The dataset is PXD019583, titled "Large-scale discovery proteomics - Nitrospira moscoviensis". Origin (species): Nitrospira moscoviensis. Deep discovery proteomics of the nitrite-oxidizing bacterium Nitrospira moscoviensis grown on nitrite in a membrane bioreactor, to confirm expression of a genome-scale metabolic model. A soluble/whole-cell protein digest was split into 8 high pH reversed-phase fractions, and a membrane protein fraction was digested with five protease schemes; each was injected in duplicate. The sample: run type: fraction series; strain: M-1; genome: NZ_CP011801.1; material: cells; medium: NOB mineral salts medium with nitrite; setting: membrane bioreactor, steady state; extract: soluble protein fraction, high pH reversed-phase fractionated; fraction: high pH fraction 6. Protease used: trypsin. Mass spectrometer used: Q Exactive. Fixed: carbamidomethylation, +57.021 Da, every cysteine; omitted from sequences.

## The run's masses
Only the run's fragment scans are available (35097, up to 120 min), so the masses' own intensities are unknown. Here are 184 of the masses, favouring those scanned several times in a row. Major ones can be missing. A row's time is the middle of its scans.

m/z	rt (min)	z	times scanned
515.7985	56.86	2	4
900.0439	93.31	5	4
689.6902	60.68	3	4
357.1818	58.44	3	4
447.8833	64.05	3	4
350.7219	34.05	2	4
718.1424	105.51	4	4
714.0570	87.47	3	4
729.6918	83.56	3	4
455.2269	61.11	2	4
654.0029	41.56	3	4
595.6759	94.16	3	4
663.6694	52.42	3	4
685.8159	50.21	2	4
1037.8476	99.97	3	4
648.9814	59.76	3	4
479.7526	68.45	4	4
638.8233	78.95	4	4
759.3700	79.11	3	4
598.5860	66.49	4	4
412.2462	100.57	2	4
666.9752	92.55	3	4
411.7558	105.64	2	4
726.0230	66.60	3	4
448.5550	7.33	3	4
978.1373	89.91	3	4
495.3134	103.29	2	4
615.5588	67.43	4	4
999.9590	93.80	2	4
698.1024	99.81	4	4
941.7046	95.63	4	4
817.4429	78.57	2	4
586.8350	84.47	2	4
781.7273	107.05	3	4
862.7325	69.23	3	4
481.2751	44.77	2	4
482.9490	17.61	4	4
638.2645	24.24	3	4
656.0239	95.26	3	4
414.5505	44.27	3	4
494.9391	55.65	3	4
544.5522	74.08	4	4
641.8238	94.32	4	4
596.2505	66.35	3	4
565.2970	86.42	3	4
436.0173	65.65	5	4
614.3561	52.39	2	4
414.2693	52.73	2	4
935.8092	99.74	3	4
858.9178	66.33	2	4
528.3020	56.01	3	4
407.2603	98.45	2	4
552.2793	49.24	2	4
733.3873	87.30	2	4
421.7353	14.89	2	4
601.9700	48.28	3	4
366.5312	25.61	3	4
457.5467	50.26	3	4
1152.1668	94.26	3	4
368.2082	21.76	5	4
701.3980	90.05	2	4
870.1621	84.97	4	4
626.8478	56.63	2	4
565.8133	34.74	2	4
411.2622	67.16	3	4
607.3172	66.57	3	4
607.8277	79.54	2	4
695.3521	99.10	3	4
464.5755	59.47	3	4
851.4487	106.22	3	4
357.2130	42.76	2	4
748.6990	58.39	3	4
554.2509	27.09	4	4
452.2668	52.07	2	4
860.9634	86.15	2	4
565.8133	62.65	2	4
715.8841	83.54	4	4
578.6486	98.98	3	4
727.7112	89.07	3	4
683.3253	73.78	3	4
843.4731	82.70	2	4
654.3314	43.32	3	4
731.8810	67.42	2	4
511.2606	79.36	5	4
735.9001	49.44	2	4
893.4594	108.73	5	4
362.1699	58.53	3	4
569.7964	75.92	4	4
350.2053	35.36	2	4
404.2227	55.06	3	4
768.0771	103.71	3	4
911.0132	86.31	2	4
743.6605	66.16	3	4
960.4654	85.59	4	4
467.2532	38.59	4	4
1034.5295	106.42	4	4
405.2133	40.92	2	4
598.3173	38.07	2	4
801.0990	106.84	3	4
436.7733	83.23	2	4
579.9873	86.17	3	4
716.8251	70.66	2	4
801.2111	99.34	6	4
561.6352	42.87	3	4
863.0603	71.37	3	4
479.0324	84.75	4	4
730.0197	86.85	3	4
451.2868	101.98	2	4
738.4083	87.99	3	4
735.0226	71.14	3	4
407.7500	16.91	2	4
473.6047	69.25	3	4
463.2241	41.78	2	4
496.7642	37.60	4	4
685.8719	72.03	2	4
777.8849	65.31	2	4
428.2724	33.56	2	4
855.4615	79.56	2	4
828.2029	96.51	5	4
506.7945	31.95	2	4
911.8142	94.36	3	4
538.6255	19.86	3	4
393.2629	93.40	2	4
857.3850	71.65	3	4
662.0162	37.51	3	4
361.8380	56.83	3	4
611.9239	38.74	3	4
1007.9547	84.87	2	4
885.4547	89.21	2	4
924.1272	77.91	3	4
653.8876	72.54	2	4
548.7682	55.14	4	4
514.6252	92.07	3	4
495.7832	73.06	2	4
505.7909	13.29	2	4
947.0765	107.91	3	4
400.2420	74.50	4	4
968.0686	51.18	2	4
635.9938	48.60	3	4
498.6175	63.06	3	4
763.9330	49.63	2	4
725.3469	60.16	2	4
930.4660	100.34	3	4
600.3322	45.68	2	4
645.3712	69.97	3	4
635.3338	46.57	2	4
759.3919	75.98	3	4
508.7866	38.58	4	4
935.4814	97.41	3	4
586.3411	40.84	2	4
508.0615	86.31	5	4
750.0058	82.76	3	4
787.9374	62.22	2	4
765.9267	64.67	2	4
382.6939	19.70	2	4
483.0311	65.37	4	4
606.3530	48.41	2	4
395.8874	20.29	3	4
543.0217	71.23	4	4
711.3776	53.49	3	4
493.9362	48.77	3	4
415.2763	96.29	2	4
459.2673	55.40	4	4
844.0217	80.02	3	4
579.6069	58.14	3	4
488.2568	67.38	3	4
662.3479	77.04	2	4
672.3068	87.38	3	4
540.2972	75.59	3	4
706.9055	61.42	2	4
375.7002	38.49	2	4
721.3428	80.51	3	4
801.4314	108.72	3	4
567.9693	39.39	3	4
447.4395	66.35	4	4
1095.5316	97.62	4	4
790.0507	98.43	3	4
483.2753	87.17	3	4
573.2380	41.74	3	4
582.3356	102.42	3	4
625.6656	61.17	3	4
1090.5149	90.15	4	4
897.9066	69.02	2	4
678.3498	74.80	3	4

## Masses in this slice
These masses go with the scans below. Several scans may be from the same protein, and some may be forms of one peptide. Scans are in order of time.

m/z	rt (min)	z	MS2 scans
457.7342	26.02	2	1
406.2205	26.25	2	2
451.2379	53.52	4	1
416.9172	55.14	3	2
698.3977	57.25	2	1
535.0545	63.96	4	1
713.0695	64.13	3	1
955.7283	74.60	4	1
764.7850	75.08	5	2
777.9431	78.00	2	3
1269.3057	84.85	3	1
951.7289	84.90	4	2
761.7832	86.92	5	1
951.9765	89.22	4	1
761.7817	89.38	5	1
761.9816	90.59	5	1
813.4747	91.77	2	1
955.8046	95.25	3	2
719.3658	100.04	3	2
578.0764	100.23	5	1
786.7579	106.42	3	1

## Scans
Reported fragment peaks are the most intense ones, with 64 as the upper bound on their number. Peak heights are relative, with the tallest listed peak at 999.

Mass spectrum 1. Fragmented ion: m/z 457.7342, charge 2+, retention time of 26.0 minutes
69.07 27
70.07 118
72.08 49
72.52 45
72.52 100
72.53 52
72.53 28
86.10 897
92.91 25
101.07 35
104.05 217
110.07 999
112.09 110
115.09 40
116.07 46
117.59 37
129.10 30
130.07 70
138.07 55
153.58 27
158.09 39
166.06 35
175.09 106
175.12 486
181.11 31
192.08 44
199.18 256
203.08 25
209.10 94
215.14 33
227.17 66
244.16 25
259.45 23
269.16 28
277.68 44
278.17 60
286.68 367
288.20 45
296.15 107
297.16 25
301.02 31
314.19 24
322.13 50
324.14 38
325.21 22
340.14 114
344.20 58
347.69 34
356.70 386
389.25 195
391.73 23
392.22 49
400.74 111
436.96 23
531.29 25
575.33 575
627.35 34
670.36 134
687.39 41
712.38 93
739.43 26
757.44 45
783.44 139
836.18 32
Fragment matches: 175.12 y1, 288.20 y2, 389.25 y3, 575.33 y4, 712.38 y5, 356.70 y5^2+, 392.22 y6^2+, 203.08 b2, 340.14 b3, 158.09 y1-NH3, 347.69 y5-H2O^2+, 322.13 b3-H2O, 175.09 a2, 181.11 int AH-CO, 209.10 int AH, 215.14 int TI, 296.15 int HW-CO, 324.14 int HW, 86.10 immonium L/I, 104.05 immonium M, 110.07 immonium H, 112.09 immonium R-NH3
Best hit: MAHWTIR
Certainty: very strong, 99%

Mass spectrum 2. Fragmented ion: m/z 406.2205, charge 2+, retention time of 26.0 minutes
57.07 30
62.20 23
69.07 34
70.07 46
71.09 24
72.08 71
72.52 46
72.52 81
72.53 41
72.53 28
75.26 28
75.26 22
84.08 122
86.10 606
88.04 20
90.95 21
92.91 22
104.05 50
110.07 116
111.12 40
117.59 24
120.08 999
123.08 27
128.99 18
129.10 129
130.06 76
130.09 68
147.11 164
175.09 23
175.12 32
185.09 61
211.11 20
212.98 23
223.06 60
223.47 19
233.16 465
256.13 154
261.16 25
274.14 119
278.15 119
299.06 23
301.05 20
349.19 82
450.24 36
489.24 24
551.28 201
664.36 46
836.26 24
Fragment matches: 147.11 y1, 278.15 y2, 349.19 y3, 450.24 y4, 551.28 y5, 664.36 y6, 261.16 b2, 129.10 y1-H2O, 130.09 y1-NH3, 233.16 a2, 256.13 int TTA-H2O, 274.14 int TTA, 84.08 immonium K-NH3, 86.10 immonium L/I, 104.05 immonium M, 120.08 immonium F
Best hit: FITTAMK
Certainty: very strong, 99%

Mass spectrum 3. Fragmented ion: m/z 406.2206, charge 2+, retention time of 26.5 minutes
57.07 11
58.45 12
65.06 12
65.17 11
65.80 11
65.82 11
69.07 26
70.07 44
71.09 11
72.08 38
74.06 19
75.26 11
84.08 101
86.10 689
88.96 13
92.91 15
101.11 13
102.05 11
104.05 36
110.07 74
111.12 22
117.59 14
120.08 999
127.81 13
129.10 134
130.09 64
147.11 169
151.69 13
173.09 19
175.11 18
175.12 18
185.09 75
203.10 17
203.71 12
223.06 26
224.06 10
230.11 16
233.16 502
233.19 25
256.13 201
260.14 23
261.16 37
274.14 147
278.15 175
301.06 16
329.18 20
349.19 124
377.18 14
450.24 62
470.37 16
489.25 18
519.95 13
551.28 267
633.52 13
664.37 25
Same precursor as scan 2 and at about the same time. The peaks in common include that scan's b2, y1, y2, y3, y4, y5 and y6.
Fragment matches: 147.11 y1, 278.15 y2, 349.19 y3, 450.24 y4, 551.28 y5, 664.37 y6, 261.16 b2, 129.10 y1-H2O, 130.09 y1-NH3, 260.14 y2-H2O, 233.16 a2, 173.09 int TA, 175.11 int TT-CO, 185.09 int TT-H2O, 203.10 int TT, 256.13 int TTA-H2O, 274.14 int TTA, 74.06 immonium T, 84.08 immonium K-NH3, 86.10 immonium L/I, 101.11 immonium K, 104.05 immonium M, 120.08 immonium F
Best hit: FITTAMK
Certainty: very strong, 99%

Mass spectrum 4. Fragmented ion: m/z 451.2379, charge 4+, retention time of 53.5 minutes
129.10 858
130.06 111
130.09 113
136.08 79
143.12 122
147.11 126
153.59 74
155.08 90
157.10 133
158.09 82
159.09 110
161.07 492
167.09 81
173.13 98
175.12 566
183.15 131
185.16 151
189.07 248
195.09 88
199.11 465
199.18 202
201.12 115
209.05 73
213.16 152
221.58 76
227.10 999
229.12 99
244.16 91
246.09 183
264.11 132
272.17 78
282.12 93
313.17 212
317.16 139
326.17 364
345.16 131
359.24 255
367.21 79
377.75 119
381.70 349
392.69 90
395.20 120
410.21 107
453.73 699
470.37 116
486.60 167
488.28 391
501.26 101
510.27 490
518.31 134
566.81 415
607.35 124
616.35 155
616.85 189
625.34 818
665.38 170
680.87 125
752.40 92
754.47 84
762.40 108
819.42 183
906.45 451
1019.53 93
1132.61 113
Fragment matches: 175.12 y1, 359.24 y3, 488.28 y4, 625.34 y5, 313.17 y5^2+, 762.40 y6, 381.70 y6^2+, 819.42 y7, 410.21 y7^2+, 906.45 y8, 453.73 y8^2+, 1019.53 y9, 510.27 y9^2+, 1132.61 y10, 566.81 y10^2+, 616.35 y11^2+, 680.87 y12^2+, 486.60 y13^3+, 189.07 b2, 246.09 b3, 345.16 b4, 158.09 y1-NH3, 501.26 y9-H2O^2+, 607.35 y11-H2O^2+, 161.07 a2, 317.16 a4, 129.10 int GV-CO, 157.10 int GV, 167.09 int GH-CO, 173.13 int LS-CO, 185.16 int VL-CO, 195.09 int GH, 199.11 int PE-CO, 201.12 int LS, 213.16 int VL, 227.10 int PE, 229.12 int EV, 264.11 int SGH-H2O, 282.12 int SGH, 326.17 int VPE, 395.20 int LSGH, 616.85 y11^2+ isotope
Best hit: GMGVPEVLLSGHHEAIR
Certainty: very strong, 99%

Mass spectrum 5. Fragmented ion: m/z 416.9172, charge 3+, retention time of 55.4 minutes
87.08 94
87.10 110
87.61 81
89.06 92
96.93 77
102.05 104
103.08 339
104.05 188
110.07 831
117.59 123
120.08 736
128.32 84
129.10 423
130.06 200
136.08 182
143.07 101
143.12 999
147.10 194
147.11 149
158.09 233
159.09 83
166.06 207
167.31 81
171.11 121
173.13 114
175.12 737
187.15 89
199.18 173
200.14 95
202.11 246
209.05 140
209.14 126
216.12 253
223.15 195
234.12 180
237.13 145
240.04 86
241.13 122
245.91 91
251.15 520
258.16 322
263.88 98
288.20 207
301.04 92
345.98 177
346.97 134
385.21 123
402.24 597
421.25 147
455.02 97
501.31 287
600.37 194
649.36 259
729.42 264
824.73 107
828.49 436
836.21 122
Fragment matches: 175.12 y1, 288.20 y2, 402.24 y3, 501.31 y4, 600.37 y5, 729.42 y6, 828.49 y7, 171.11 b2, 421.25 b4, 649.36 b6, 158.09 y1-NH3, 385.21 y3-NH3, 143.12 a2, 209.14 int HV-CO, 223.15 int LH-CO, 237.13 int HV, 251.15 int LH, 102.05 immonium E, 110.07 immonium H
Best hit: GLLHVEVVNLR
Certainty: very strong, 99%

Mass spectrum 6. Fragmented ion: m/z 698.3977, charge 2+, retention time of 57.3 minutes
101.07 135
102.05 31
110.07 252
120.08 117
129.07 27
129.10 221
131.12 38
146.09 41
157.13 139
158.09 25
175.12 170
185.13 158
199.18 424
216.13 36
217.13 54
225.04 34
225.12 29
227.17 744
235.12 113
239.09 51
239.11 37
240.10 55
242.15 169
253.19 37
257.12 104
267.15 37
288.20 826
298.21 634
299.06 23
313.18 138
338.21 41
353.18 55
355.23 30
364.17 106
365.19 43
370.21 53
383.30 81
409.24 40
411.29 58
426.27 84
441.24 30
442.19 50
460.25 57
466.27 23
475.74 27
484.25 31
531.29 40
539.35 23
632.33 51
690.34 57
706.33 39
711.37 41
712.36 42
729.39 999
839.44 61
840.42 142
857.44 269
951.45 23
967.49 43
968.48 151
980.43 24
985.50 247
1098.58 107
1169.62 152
Fragment matches: 175.12 y1, 288.20 y2, 460.25 y4, 531.29 y5, 632.33 y6, 729.39 y7, 365.19 y7^2+, 857.44 y8, 985.50 y9, 1098.58 y10, 1169.62 y11, 227.17 b2, 298.21 b3, 411.29 b4, 539.35 b5, 158.09 y1-NH3, 711.37 y7-H2O, 712.36 y7-NH3, 839.44 y8-H2O, 840.42 y8-NH3, 967.49 y9-H2O, 968.48 y9-NH3, 484.25 y9-H2O^2+, 199.18 a2, 383.30 a4, 129.07 int AG, 157.13 int LA-CO, 185.13 int LA, 242.15 int LQ, 257.12 int QQ, 313.18 int ALQ, 370.21 int LQQ, 426.27 int LALQ, 441.24 int ALQQ, 442.19 int PTAGD, 101.07 immonium Q
Best hit: LLALQQPTAGDLR
Certainty: very strong, 99%

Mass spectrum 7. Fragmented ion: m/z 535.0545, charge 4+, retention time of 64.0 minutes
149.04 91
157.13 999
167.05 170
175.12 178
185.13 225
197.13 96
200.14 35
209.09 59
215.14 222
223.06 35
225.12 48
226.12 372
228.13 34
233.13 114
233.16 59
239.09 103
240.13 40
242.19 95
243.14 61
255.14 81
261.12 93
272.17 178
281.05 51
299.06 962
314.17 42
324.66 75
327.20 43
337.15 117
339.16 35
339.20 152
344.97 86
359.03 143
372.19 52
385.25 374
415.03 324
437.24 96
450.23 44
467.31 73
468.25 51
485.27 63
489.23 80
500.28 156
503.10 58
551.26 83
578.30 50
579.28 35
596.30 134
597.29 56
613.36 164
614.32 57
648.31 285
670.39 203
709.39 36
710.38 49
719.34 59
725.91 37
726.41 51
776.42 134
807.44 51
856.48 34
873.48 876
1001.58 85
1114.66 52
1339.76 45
Fragment matches: 175.12 y1, 272.17 y2, 385.25 y3, 500.28 y4, 613.36 y5, 776.42 y6, 873.48 y7, 437.24 y7^2+, 1001.58 y8, 1114.66 y9, 1339.76 y11, 670.39 y11^2+, 185.13 b2, 314.17 b3, 255.14 y2-NH3, 725.91 y12-H2O^2+, 157.13 a2, 200.14 int LN-CO, 226.12 int PQ, 228.13 int LN, 233.13 int PY-CO, 242.19 int LK, 243.14 int NK, 261.12 int PY, 339.20 int PQL, 372.19 int NKE, 468.25 int EPQL, 485.27 int ELNK, 489.23 int PYID, 726.41 y12-H2O^2+ isotope
Best hit: AIELNKEPQLKPYIDIPR
Certainty: very strong, 99%

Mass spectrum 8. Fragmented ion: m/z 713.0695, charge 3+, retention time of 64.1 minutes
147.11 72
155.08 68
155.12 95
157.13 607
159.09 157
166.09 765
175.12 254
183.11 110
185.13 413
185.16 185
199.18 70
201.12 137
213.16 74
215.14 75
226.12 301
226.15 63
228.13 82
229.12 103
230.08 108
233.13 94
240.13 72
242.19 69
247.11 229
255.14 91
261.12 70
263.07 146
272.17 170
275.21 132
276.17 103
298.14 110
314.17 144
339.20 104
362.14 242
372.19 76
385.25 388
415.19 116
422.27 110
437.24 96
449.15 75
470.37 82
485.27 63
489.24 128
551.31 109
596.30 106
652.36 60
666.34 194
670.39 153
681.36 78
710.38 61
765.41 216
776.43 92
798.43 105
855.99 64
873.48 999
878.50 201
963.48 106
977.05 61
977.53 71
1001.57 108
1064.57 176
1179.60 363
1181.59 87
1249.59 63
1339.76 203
The same neutral mass as scan 7, at another charge and at about the same time. Shared peaks include that scan's y2, y3, y6, y7, y7^2+, y8, y11 and y11^2+.
Fragment matches: 175.12 y1, 272.17 y2, 385.25 y3, 776.43 y6, 873.48 y7, 437.24 y7^2+, 1001.57 y8, 1339.76 y11, 670.39 y11^2+, 977.05 y16^2+, 185.13 b2, 314.17 b3, 798.43 b7, 255.14 y2-NH3, 157.13 a2, 339.20 int PQL, 485.27 int ELNK, 489.24 int PYID
Best hit: AIELNKEPQLKPYIDIPR
Certainty: very strong, 99%
Probably co-isolated: VM(+15.99)DWLVDEFKK, 2+, precursor 713.35. Ions: 147.11 y1, 247.11 b2, 275.21 y2, 362.14 b3, 422.27 y3, 551.31 y4, 666.34 y5, 765.41 y6, 878.50 y7, 1064.57 y8, 1179.60 y9

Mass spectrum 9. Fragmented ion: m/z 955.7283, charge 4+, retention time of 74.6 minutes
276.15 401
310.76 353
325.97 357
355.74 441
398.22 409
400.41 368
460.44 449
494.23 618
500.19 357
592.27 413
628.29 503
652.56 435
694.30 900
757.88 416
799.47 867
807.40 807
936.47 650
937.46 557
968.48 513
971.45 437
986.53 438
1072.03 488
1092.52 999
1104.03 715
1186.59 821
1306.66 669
Fragment matches: 276.15 y2, 494.23 y4, 694.30 y6, 807.40 y7, 1092.52 y10, 1306.66 y12, 1104.03 y21^2+, 1186.59 b10, 757.88 b13^2+, 500.19 int PCQN
Best hit: LSKPCQNKTEISQVGTISANNDKTIGDLIAEAM(+15.99)EK
Certainty: strong, 90%

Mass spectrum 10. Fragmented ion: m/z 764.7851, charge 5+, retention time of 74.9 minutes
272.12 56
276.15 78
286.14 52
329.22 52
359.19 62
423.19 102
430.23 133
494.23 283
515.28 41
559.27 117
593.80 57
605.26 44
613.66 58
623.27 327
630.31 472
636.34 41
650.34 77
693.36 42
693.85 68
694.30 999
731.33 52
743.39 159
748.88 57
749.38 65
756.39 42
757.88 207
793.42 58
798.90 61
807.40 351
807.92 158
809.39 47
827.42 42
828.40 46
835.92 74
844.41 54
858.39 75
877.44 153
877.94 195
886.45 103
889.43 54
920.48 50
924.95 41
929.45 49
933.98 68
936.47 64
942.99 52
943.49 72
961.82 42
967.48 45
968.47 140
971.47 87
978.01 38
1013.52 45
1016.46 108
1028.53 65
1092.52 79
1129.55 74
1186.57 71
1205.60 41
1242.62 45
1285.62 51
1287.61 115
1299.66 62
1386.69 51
The same neutral mass as scan 9, at another charge and at about the same time. The peaks in common include scan 9's b10, b13^2+, y2, y4, y6, y7 and y10.
Fragment matches: 276.15 y2, 423.19 y3, 494.23 y4, 623.27 y5, 694.30 y6, 807.40 y7, 920.48 y8, 1092.52 y10, 1205.60 y11, 889.43 y16^2+, 924.95 y17^2+, 968.47 y18^2+, 329.22 b3, 828.40 b7, 1186.57 b10, 593.80 b10^2+, 1299.66 b11, 650.34 b11^2+, 1386.69 b12, 693.85 b12^2+, 757.88 b13^2+, 835.92 b15^2+, 886.45 b16^2+, 942.99 b17^2+, 967.48 b27^3+, 359.19 y3-CH4SO, 430.23 y4-CH4SO, 559.27 y5-CH4SO, 605.26 y5-H2O, 630.31 y6-CH4SO, 743.39 y7-CH4SO, 1028.53 y10-CH4SO, 936.47 y18-CH4SO^2+, 748.88 b13-H2O^2+, 749.38 b13-NH3^2+, 798.90 b14-NH3^2+, 827.42 b15-NH3^2+, 877.44 b16-H2O^2+, 877.94 b16-NH3^2+, 933.98 b17-H2O^2+, 978.01 b18-NH3^2+, 1013.52 b19-NH3^2+, 272.12 int AEA, 286.14 int IGD, 943.49 b17^2+ isotope
Best hit: LSKPCQNKTEISQVGTISANNDKTIGDLIAEAM(+15.99)EK
Certainty: very strong, 99%

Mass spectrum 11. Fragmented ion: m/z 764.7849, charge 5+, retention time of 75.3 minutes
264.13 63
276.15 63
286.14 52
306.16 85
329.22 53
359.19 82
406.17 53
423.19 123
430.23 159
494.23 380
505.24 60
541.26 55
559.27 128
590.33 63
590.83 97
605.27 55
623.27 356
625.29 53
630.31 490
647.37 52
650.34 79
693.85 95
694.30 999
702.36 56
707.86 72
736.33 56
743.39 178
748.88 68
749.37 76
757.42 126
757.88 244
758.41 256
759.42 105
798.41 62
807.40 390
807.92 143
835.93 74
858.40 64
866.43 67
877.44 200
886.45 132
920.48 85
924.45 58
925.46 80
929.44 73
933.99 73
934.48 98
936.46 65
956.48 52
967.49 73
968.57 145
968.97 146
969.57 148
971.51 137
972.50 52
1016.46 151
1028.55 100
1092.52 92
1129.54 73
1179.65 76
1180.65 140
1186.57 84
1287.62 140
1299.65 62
The same precursor as scan 10 and at about the same time. Recurring here: scan 10's b27^3+, y2, y3, y4, y5, y6, y8 and y10.
Fragment matches: 276.15 y2, 423.19 y3, 494.23 y4, 623.27 y5, 694.30 y6, 920.48 y8, 1092.52 y10, 329.22 b3, 956.48 b8, 1186.57 b10, 1299.65 b11, 650.34 b11^2+, 693.85 b12^2+, 757.88 b13^2+, 835.93 b15^2+, 886.45 b16^2+, 967.49 b27^3+, 359.19 y3-CH4SO, 430.23 y4-CH4SO, 559.27 y5-CH4SO, 630.31 y6-CH4SO, 743.39 y7-CH4SO, 748.88 b13-H2O^2+, 749.37 b13-NH3^2+, 798.41 b14-H2O^2+, 877.44 b16-H2O^2+, 933.99 b17-H2O^2+, 934.48 b17-NH3^2+, 286.14 int IGD
Best hit: LSKPCQNKTEISQVGTISANNDKTIGDLIAEAM(+15.99)EK
Certainty: strong, 90%

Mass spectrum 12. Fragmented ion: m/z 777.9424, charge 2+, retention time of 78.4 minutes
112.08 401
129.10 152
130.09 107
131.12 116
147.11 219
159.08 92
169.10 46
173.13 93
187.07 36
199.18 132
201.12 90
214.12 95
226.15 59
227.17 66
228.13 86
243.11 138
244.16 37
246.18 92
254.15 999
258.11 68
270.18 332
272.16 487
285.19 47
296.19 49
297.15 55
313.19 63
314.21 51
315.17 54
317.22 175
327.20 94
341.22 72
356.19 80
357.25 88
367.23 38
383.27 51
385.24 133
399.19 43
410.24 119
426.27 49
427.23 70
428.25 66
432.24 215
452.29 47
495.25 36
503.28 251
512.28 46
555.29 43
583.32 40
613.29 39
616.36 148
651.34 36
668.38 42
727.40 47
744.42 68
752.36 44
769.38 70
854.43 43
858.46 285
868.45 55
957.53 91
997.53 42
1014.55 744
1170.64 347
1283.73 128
Fragment matches: 147.11 y1, 246.18 y2, 317.22 y3, 432.24 y4, 503.28 y5, 616.36 y6, 744.42 y7, 858.46 y8, 957.53 y9, 1014.55 y10, 1170.64 y11, 1283.73 y12, 159.08 b2, 272.16 b3, 385.24 b4, 129.10 y1-H2O, 130.09 y1-NH3, 727.40 y7-NH3, 997.53 y10-NH3, 254.15 b3-H2O, 367.23 b4-H2O, 244.16 a3, 357.25 a4, 173.13 int SI-CO, 187.07 int AD, 199.18 int IL-CO, 201.12 int SI, 214.12 int K(+27.99)G, 227.17 int IL, 243.11 int NQ, 258.11 int ADA, 270.18 int LK(+27.99), 296.19 int SIL-H2O, 313.19 int K(+27.99)GV, 314.21 int SIL, 327.20 int LK(+27.99)G, 356.19 int NQL, 383.27 int ILK(+27.99), 426.27 int LK(+27.99)GV, 427.23 int K(+27.99)GVN
Best hit: ASILK(+27.99)GVNQLADAVK
Certainty: strong, 90%

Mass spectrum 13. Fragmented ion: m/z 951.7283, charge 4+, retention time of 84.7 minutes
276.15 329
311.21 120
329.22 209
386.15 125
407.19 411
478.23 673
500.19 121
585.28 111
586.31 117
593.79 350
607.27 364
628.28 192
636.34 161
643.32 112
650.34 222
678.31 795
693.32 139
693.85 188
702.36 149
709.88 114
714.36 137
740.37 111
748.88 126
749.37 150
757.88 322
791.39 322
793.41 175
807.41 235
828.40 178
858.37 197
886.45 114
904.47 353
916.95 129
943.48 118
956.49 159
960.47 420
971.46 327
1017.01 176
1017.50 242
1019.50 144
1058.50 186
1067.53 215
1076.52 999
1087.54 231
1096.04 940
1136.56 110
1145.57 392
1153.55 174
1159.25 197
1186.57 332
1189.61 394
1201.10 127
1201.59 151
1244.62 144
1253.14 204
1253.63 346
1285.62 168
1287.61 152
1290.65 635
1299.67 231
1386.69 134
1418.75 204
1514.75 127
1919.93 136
Relative to scan 9, the neutral mass is about 16.00 Da lighter. Shared peaks include scan 9's b13^2+ and y2. Moved by the same mass: that scan's y4 to 478.23, y6 to 678.31, y7 to 791.39, y10 to 1076.52, y12 to 1290.65.
Fragment matches: 276.15 y2, 407.19 y3, 478.23 y4, 607.27 y5, 678.31 y6, 791.39 y7, 904.47 y8, 1019.50 y9, 1076.52 y10, 1189.61 y11, 1290.65 y12, 1418.75 y13, 709.88 y13^2+, 916.95 y17^2+, 1919.93 y18, 960.47 y18^2+, 1017.01 y19^2+, 1067.53 y20^2+, 1096.04 y21^2+, 1145.57 y22^2+, 329.22 b3, 714.36 b6, 828.40 b7, 956.49 b8, 593.79 b10^2+, 1299.67 b11, 650.34 b11^2+, 1386.69 b12, 693.85 b12^2+, 1514.75 b13, 757.88 b13^2+, 807.41 b14^2+, 886.45 b16^2+, 1058.50 y10-H2O, 1087.54 y21-NH3^2+, 1136.56 y22-H2O^2+, 1201.10 y23-NH3^2+, 1244.62 y24-NH3^2+, 311.21 b3-H2O, 585.28 b10-NH3^2+, 748.88 b13-H2O^2+, 749.37 b13-NH3^2+, 386.15 int PCQ, 500.19 int PCQN, 628.28 int PCQNK, 1017.50 y19^2+ isotope
Best hit: LSKPCQNKTEISQVGTISANNDKTIGDLIAEAMEK
Certainty: very strong, 99%

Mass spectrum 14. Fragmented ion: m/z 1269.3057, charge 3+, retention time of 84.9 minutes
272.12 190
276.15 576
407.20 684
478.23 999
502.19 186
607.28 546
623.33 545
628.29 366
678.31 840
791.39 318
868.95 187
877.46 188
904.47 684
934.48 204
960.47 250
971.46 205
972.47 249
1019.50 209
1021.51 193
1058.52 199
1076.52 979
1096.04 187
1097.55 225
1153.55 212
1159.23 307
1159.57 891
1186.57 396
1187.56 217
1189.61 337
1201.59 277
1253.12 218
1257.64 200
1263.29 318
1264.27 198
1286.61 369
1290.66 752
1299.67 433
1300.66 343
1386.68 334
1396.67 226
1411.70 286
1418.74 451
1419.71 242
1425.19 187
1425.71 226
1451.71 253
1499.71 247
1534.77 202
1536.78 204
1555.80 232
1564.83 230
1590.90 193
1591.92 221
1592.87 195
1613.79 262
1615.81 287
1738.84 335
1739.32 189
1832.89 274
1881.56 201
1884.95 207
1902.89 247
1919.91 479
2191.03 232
Fragment matches: 276.15 y2, 407.20 y3, 478.23 y4, 607.28 y5, 678.31 y6, 791.39 y7, 904.47 y8, 1019.50 y9, 1076.52 y10, 1189.61 y11, 1290.66 y12, 1418.74 y13, 1832.89 y17, 1919.91 y18, 960.47 y18^2+, 1096.04 y21^2+, 1253.12 y24^2+, 1159.23 y32^3+, 1186.57 b10, 1299.67 b11, 1386.68 b12, 1613.79 b14, 1884.95 b17, 1257.64 b23^2+, 1058.52 y10-H2O, 1902.89 y18-NH3, 1300.66 y25-H2O^2+, 1536.78 y29-H2O^2+, 877.46 b16-H2O^2+, 934.48 b17-NH3^2+, 272.12 int AEA, 1159.57 y32^3+ isotope
Best hit: LSKPCQNKTEISQVGTISANNDKTIGDLIAEAMEK with an M+2 precursor
Certainty: strong, 90%

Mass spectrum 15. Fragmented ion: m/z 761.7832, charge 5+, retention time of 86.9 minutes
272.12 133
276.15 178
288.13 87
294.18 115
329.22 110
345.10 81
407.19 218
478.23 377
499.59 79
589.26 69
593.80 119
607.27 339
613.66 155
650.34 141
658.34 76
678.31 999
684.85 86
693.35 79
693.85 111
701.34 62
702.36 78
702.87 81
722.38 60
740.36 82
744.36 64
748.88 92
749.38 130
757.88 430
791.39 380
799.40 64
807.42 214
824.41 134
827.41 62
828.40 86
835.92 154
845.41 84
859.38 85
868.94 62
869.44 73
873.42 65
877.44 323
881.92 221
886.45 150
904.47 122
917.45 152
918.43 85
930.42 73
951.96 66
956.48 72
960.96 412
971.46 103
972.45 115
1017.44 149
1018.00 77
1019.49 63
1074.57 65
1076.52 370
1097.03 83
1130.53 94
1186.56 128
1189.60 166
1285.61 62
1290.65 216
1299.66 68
Against scan 13, this peptide measures about 1.00 Da heavier. Shared peaks include scan 13's y5, y6, y7, y8, y9, y10, y11 and y12. Moved by the same mass, divided by the ion's charge: that scan's y17^2+ to 917.45, y18^2+ to 960.96.
Fragment matches: 276.15 y2, 407.19 y3, 478.23 y4, 607.27 y5, 678.31 y6, 791.39 y7, 904.47 y8, 1019.49 y9, 1076.52 y10, 1189.60 y11, 1290.65 y12, 824.41 y15^2+, 881.92 y16^2+, 917.45 y17^2+, 960.96 y18^2+, 329.22 b3, 828.40 b7, 593.80 b10^2+, 1299.66 b11, 650.34 b11^2+, 693.85 b12^2+, 757.88 b13^2+, 807.42 b14^2+, 835.92 b15^2+, 886.45 b16^2+, 589.26 y5-H2O, 873.42 y16-NH3^2+, 951.96 y18-H2O^2+, 684.85 b12-H2O^2+, 748.88 b13-H2O^2+, 827.41 b15-NH3^2+, 877.44 b16-H2O^2+, 272.12 int AEA, 345.10 int N(+0.98)ND, 749.38 b13-H2O^2+ isotope
Best hit: LSKPCQNKTEISQVGTISAN(+0.98)NDKTIGDLIAEAMEK
Certainty: strong, 90%
Other possibilities: LSKPCQNKTEISQVGTISANN(+0.98)DKTIGDLIAEAMEK (very weak, 10%)

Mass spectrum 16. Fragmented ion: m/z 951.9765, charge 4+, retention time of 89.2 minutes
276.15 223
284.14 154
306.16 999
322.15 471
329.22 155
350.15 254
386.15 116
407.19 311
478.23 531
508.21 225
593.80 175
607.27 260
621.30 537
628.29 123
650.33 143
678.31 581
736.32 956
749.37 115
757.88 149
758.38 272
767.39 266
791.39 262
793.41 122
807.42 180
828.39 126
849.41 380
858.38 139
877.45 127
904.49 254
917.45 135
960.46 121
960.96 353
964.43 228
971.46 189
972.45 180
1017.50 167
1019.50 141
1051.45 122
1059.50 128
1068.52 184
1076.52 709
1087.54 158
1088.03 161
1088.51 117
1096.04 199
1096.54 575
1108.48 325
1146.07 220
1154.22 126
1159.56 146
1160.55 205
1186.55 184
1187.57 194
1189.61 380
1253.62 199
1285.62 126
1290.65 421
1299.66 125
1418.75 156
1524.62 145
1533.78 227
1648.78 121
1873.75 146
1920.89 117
The same neutral mass as scan 15, at another charge, but 2 min later. A modification may sit on another residue here, which would move the fragments between the two sites. Shared peaks include that scan's y7, y8, y9, y10, y11, y12, y17^2+ and y18^2+.
Fragment matches: 276.15 y2, 407.19 y3, 478.23 y4, 607.27 y5, 678.31 y6, 791.39 y7, 904.49 y8, 1019.50 y9, 1076.52 y10, 1189.61 y11, 1290.65 y12, 1418.75 y13, 1533.78 y14, 767.39 y14^2+, 917.45 y17^2+, 960.96 y18^2+, 1017.50 y19^2+, 1096.54 y21^2+, 1146.07 y22^2+, 1253.62 y24^2+, 1159.56 y32^3+, 329.22 b3, 828.39 b7, 593.80 b10^2+, 1299.66 b11, 650.33 b11^2+, 757.88 b13^2+, 807.42 b14^2+, 1059.50 y10-NH3, 758.38 y14-H2O^2+, 1087.54 y21-H2O^2+, 1088.03 y21-NH3^2+, 749.37 b13-NH3^2+, 877.45 b16-H2O^2+, 386.15 int PCQ, 628.29 int PCQNK
Best hit: LSKPCQNKTEISQVGTISANN(+0.98)DKTIGDLIAEAMEK
Certainty: moderate, 75%
Other possibilities: LSKPCQNKTEISQVGTISAN(+0.98)NDKTIGDLIAEAMEK (very weak, 20%)

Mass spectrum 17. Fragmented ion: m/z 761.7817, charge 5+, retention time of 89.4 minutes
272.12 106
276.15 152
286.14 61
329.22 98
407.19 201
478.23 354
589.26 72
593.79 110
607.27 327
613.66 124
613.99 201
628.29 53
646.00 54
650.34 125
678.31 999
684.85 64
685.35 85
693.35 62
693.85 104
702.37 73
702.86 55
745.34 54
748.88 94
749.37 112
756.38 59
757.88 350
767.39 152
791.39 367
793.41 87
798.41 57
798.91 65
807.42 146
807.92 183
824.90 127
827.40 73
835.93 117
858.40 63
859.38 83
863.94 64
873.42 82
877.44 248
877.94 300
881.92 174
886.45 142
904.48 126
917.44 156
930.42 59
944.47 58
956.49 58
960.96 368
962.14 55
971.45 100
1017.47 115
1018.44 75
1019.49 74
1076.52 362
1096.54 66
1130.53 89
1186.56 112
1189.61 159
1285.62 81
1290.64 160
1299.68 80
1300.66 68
Same precursor as scan 15, but 2 min later. A modification may sit on another residue here, which would move the fragments between the two sites. Shared peaks include that scan's y6, y7, y8, y10, y11, y16^2+, y17^2+ and y18^2+.
Fragment matches: 276.15 y2, 407.19 y3, 478.23 y4, 607.27 y5, 678.31 y6, 791.39 y7, 904.48 y8, 1076.52 y10, 1189.61 y11, 767.39 y14^2+, 824.90 y15^2+, 881.92 y16^2+, 917.44 y17^2+, 960.96 y18^2+, 1096.54 y21^2+, 329.22 b3, 956.49 b8, 593.79 b10^2+, 1299.68 b11, 650.34 b11^2+, 693.85 b12^2+, 757.88 b13^2+, 807.42 b14^2+, 835.93 b15^2+, 886.45 b16^2+, 589.26 y5-H2O, 684.85 b12-H2O^2+, 748.88 b13-H2O^2+, 749.37 b13-NH3^2+, 798.41 b14-H2O^2+, 798.91 b14-NH3^2+, 877.44 b16-H2O^2+, 877.94 b16-NH3^2+, 272.12 int AEA, 286.14 int IGD, 628.29 int PCQNK, 685.35 b12-H2O^2+ isotope, 807.92 b14^2+ isotope
Best hit: LSKPCQNKTEISQVGTISANN(+0.98)DKTIGDLIAEAMEK
Certainty: strong, 90%
Other possibilities: LSKPCQNKTEISQVGTISAN(+0.98)NDKTIGDLIAEAMEK (very weak, 5%)

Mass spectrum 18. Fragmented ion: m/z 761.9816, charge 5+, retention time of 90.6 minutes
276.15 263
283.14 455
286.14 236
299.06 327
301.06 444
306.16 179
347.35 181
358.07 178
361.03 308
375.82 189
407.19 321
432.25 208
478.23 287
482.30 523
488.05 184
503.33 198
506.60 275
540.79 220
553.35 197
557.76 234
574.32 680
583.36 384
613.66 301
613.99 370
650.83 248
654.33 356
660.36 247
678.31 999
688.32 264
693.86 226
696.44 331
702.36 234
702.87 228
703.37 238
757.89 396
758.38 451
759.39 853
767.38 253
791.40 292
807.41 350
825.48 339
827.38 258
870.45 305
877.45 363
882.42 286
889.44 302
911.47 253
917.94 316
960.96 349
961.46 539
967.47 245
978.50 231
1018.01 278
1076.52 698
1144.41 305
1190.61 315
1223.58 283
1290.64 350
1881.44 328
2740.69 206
Fragment matches: 276.15 y2, 407.19 y3, 478.23 y4, 678.31 y6, 791.40 y7, 1076.52 y10, 1290.64 y12, 767.38 y14^2+, 960.96 y18^2+, 693.86 b12^2+, 757.89 b13^2+, 807.41 b14^2+, 877.45 b16-H2O^2+, 758.38 p-NH3^5+, 286.14 int IGD, 961.46 y18^2+ isotope
Best hit: LSKPCQNKTEISQVGTISANN(+0.98)DKTIGDLIAEAMEK with an M+1 precursor
Certainty: weak, 55%
Other possibilities: LSKPCQNKTEISQVGTISAN(+0.98)NDKTIGDLIAEAMEK with an M+1 precursor (very weak, 30%)

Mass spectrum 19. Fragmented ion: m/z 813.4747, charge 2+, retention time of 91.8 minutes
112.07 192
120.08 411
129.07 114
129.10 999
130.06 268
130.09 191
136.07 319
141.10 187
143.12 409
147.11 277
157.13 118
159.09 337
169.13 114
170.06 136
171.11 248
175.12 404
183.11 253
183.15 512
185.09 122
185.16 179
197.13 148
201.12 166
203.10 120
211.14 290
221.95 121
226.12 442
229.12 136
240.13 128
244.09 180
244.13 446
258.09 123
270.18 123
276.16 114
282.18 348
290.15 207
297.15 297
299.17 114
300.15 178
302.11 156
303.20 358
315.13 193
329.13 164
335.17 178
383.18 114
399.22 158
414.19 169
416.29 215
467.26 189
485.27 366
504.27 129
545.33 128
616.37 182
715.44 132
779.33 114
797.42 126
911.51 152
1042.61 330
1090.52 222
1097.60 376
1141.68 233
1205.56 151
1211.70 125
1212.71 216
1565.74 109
Fragment matches: 147.11 y1, 303.20 y2, 416.29 y3, 545.33 y4, 616.37 y5, 715.44 y6, 1042.61 y9, 1141.68 y10, 1212.71 y11, 171.11 b2, 485.27 b5, 911.51 b9, 129.10 y1-H2O, 130.09 y1-NH3, 467.26 b5-H2O, 143.12 a2, 270.18 int VVA, 300.15 int AVE, 399.22 int ELK(+27.99)
Best hit: GIDKAVEVVVAELK(+27.99)K
Certainty: strong, 90%

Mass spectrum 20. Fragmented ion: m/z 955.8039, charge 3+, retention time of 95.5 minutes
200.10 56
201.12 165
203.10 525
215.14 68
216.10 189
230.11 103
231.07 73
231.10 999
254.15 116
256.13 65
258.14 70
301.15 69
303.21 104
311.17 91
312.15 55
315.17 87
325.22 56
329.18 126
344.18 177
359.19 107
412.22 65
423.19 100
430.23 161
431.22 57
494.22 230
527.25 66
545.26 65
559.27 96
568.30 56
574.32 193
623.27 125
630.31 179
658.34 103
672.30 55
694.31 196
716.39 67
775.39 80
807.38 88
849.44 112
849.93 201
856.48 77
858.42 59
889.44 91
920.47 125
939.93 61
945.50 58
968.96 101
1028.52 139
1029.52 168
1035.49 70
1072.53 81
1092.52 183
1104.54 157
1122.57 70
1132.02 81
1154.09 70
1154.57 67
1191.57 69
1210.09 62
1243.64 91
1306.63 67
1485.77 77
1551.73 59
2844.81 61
Fragment matches: 423.19 y3, 494.22 y4, 623.27 y5, 694.31 y6, 807.38 y7, 920.47 y8, 1035.49 y9, 1092.52 y10, 775.39 y14^2+, 968.96 y18^2+, 1104.54 y21^2+, 1154.09 y22^2+, 231.10 b2, 344.18 b3, 431.22 b4, 559.27 b5, 658.34 b6, 258.14 y2-H2O, 359.19 y3-CH4SO, 430.23 y4-CH4SO, 630.31 y6-CH4SO, 856.48 y8-CH4SO, 1028.52 y10-CH4SO, 1485.77 y14-CH4SO, 1072.53 y21-CH4SO^2+, 203.10 a2, 201.12 int IS, 215.14 int TI, 216.10 int SQ, 311.17 int ISQ-H2O, 315.17 int SQV, 329.18 int ISQ, 1029.52 y10-CH4SO isotope
Best hit: TEISQVGTISANN(+0.98)DKTIGDLIAEAM(+15.99)EK
Certainty: weak, 45%
Other possibilities: TEISQVGTISAN(+0.98)NDKTIGDLIAEAM(+15.99)EK (very weak, 35%)

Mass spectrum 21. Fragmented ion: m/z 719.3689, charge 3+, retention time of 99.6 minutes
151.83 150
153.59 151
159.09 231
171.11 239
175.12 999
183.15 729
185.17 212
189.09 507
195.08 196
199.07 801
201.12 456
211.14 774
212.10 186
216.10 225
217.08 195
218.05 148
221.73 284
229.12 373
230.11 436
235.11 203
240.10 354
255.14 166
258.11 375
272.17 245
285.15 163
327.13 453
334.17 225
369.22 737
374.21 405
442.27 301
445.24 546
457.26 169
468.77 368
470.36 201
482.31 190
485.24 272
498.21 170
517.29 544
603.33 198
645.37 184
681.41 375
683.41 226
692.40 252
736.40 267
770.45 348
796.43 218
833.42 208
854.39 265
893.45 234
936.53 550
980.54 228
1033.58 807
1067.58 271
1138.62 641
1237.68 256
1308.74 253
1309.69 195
Fragment matches: 681.41 y6, 796.43 y7, 980.54 y9, 1067.58 y10, 1138.62 y11, 1237.68 y12, 1308.74 y13, 736.40 y14^2+, 217.08 b2, 199.07 b2-H2O, 327.13 b3-H2O, 189.09 a2, 212.10 int ASA-H2O, 230.11 int ASA, 334.17 int YAV, 374.21 int PLY, 445.24 int PLYA
Best hit: DTQEPLYAVASALDHQLGVK with an M+1 precursor
Certainty: strong, 90%

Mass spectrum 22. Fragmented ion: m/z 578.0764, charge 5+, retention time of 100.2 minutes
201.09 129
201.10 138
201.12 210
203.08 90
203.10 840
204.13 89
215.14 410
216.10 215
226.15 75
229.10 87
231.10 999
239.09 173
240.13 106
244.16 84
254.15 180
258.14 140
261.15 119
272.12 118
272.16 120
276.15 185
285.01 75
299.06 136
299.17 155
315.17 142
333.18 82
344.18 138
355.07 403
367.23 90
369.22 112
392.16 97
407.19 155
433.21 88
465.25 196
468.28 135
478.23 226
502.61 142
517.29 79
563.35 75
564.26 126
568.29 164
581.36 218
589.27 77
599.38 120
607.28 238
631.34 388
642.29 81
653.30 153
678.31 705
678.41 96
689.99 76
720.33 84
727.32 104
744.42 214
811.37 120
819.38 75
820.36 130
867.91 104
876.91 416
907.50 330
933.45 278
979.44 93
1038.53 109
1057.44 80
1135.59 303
Fragment matches: 276.15 y2, 407.19 y3, 478.23 y4, 607.28 y5, 678.31 y6, 1057.44 y9, 979.44 y18^2+, 653.30 y18^3+, 819.38 y23^3+, 231.10 b2, 344.18 b3, 258.14 y2-H2O, 589.27 y5-H2O, 720.33 y13-NH3^2+, 203.10 a2, 254.15 int GTI-H2O, 272.12 int AEA, 272.16 int GTI, 315.17 int SQV
Best hit: TEISQVGTISANNDKTIGDLIAEAMEK, carrying a calcium ion in place of two protons (+37.947 Da) at an undetermined site
Certainty: weak, 40%

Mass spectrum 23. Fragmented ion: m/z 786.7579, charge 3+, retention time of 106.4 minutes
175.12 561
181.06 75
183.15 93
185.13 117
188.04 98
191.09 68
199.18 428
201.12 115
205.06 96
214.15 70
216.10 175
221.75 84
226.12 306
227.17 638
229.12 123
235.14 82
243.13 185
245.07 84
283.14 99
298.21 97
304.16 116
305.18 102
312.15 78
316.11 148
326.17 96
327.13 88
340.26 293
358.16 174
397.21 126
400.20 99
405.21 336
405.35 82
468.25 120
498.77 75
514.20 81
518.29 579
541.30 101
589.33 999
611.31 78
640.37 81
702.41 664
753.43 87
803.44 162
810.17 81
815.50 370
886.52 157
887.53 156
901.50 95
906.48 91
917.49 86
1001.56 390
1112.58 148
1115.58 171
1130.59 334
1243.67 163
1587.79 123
Fragment matches: 175.12 y1, 304.16 y2, 405.21 y3, 518.29 y4, 589.33 y5, 702.41 y6, 815.50 y7, 1001.56 y9, 1130.59 y10, 1243.67 y11, 227.17 b2, 340.26 b3, 1115.58 b11, 1112.58 y10-H2O, 753.43 b8-H2O, 199.18 a2, 185.13 int AL, 201.12 int VE-CO, 216.10 int SQ, 229.12 int VE, 243.13 int LE, 245.07 int ED, 298.21 int ALL, 316.11 int EDA, 358.16 int LED
Best hit: ILLMGGSVESQLEDALLALTER
Certainty: very strong, 99%

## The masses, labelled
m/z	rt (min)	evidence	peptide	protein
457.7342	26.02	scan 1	MAHWTIR	phoU
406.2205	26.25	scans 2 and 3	FITTAMK	phoU
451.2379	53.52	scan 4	GMGVPEVLLSGHHEAIR	trmD
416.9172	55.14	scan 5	GLLHVEVVNLR	trmD
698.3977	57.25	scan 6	LLALQQPTAGDLR	phoU
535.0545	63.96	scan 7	AIELNKEPQLKPYIDIPR	phoU
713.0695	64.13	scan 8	AIELNKEPQLKPYIDIPR	phoU
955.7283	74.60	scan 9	LSKPCQNKTEISQVGTISANNDKTIGDLIAEAM(+15.99)EK	groEL
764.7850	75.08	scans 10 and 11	LSKPCQNKTEISQVGTISANNDKTIGDLIAEAM(+15.99)EK	groEL
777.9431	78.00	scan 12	ASILK(+27.99)GVNQLADAVK	groEL
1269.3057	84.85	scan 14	LSKPCQNKTEISQVGTISANNDKTIGDLIAEAMEK with an M+2 precursor	groEL
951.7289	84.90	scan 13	LSKPCQNKTEISQVGTISANNDKTIGDLIAEAMEK	groEL
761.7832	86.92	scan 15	LSKPCQNKTEISQVGTISAN(+0.98)NDKTIGDLIAEAMEK (site uncertain)	groEL
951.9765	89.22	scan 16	LSKPCQNKTEISQVGTISANN(+0.98)DKTIGDLIAEAMEK (site uncertain)	groEL
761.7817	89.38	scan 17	LSKPCQNKTEISQVGTISANN(+0.98)DKTIGDLIAEAMEK (site uncertain)	groEL
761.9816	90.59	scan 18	LSKPCQNKTEISQVGTISANN(+0.98)DKTIGDLIAEAMEK with an M+1 precursor (uncertain)	groEL
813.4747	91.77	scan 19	GIDKAVEVVVAELK(+27.99)K	groEL
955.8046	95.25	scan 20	TEISQVGTISANN(+0.98)DKTIGDLIAEAM(+15.99)EK (only a guess)	groEL, if the peptide is right
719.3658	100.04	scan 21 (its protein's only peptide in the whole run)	DTQEPLYAVASALDHQLGVK with an M+1 precursor	Tn7-like transposition protein A (A0A0K2GJ44) (rests on one peptide)
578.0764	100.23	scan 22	TEISQVGTISANNDKTIGDLIAEAMEK plus a calcium ion in place of two protons (+37.947 Da), site not determined (only a guess)	groEL, if the peptide is right
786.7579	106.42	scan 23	ILLMGGSVESQLEDALLALTER	phoU

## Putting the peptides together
- Scans 1, 2, 3, 6, 7, 8 and 23: 5 peptides of Phosphate-specific transport system accessory protein PhoU (phoU, A0A0K2GJG8). These scans cover residues 16-37, 66-85 and 104-128 of its 230 residues.
- Scans 4 and 5: 2 peptides of tRNA (guanine-N(1)-)-methyltransferase (trmD, A0A0K2GH73). These scans cover residues 30-40 and 194-210 of its 261 residues.
- Scans 9, 10, 11, 12, 13, 14, 15, 16, 17, 18 and 19: 3 peptides of Chaperonin GroEL (groEL, A0A0K2G9S5). These scans cover residues 13-27 and 118-167 of its 545 residues. Scans 20 and 22 may belong here too.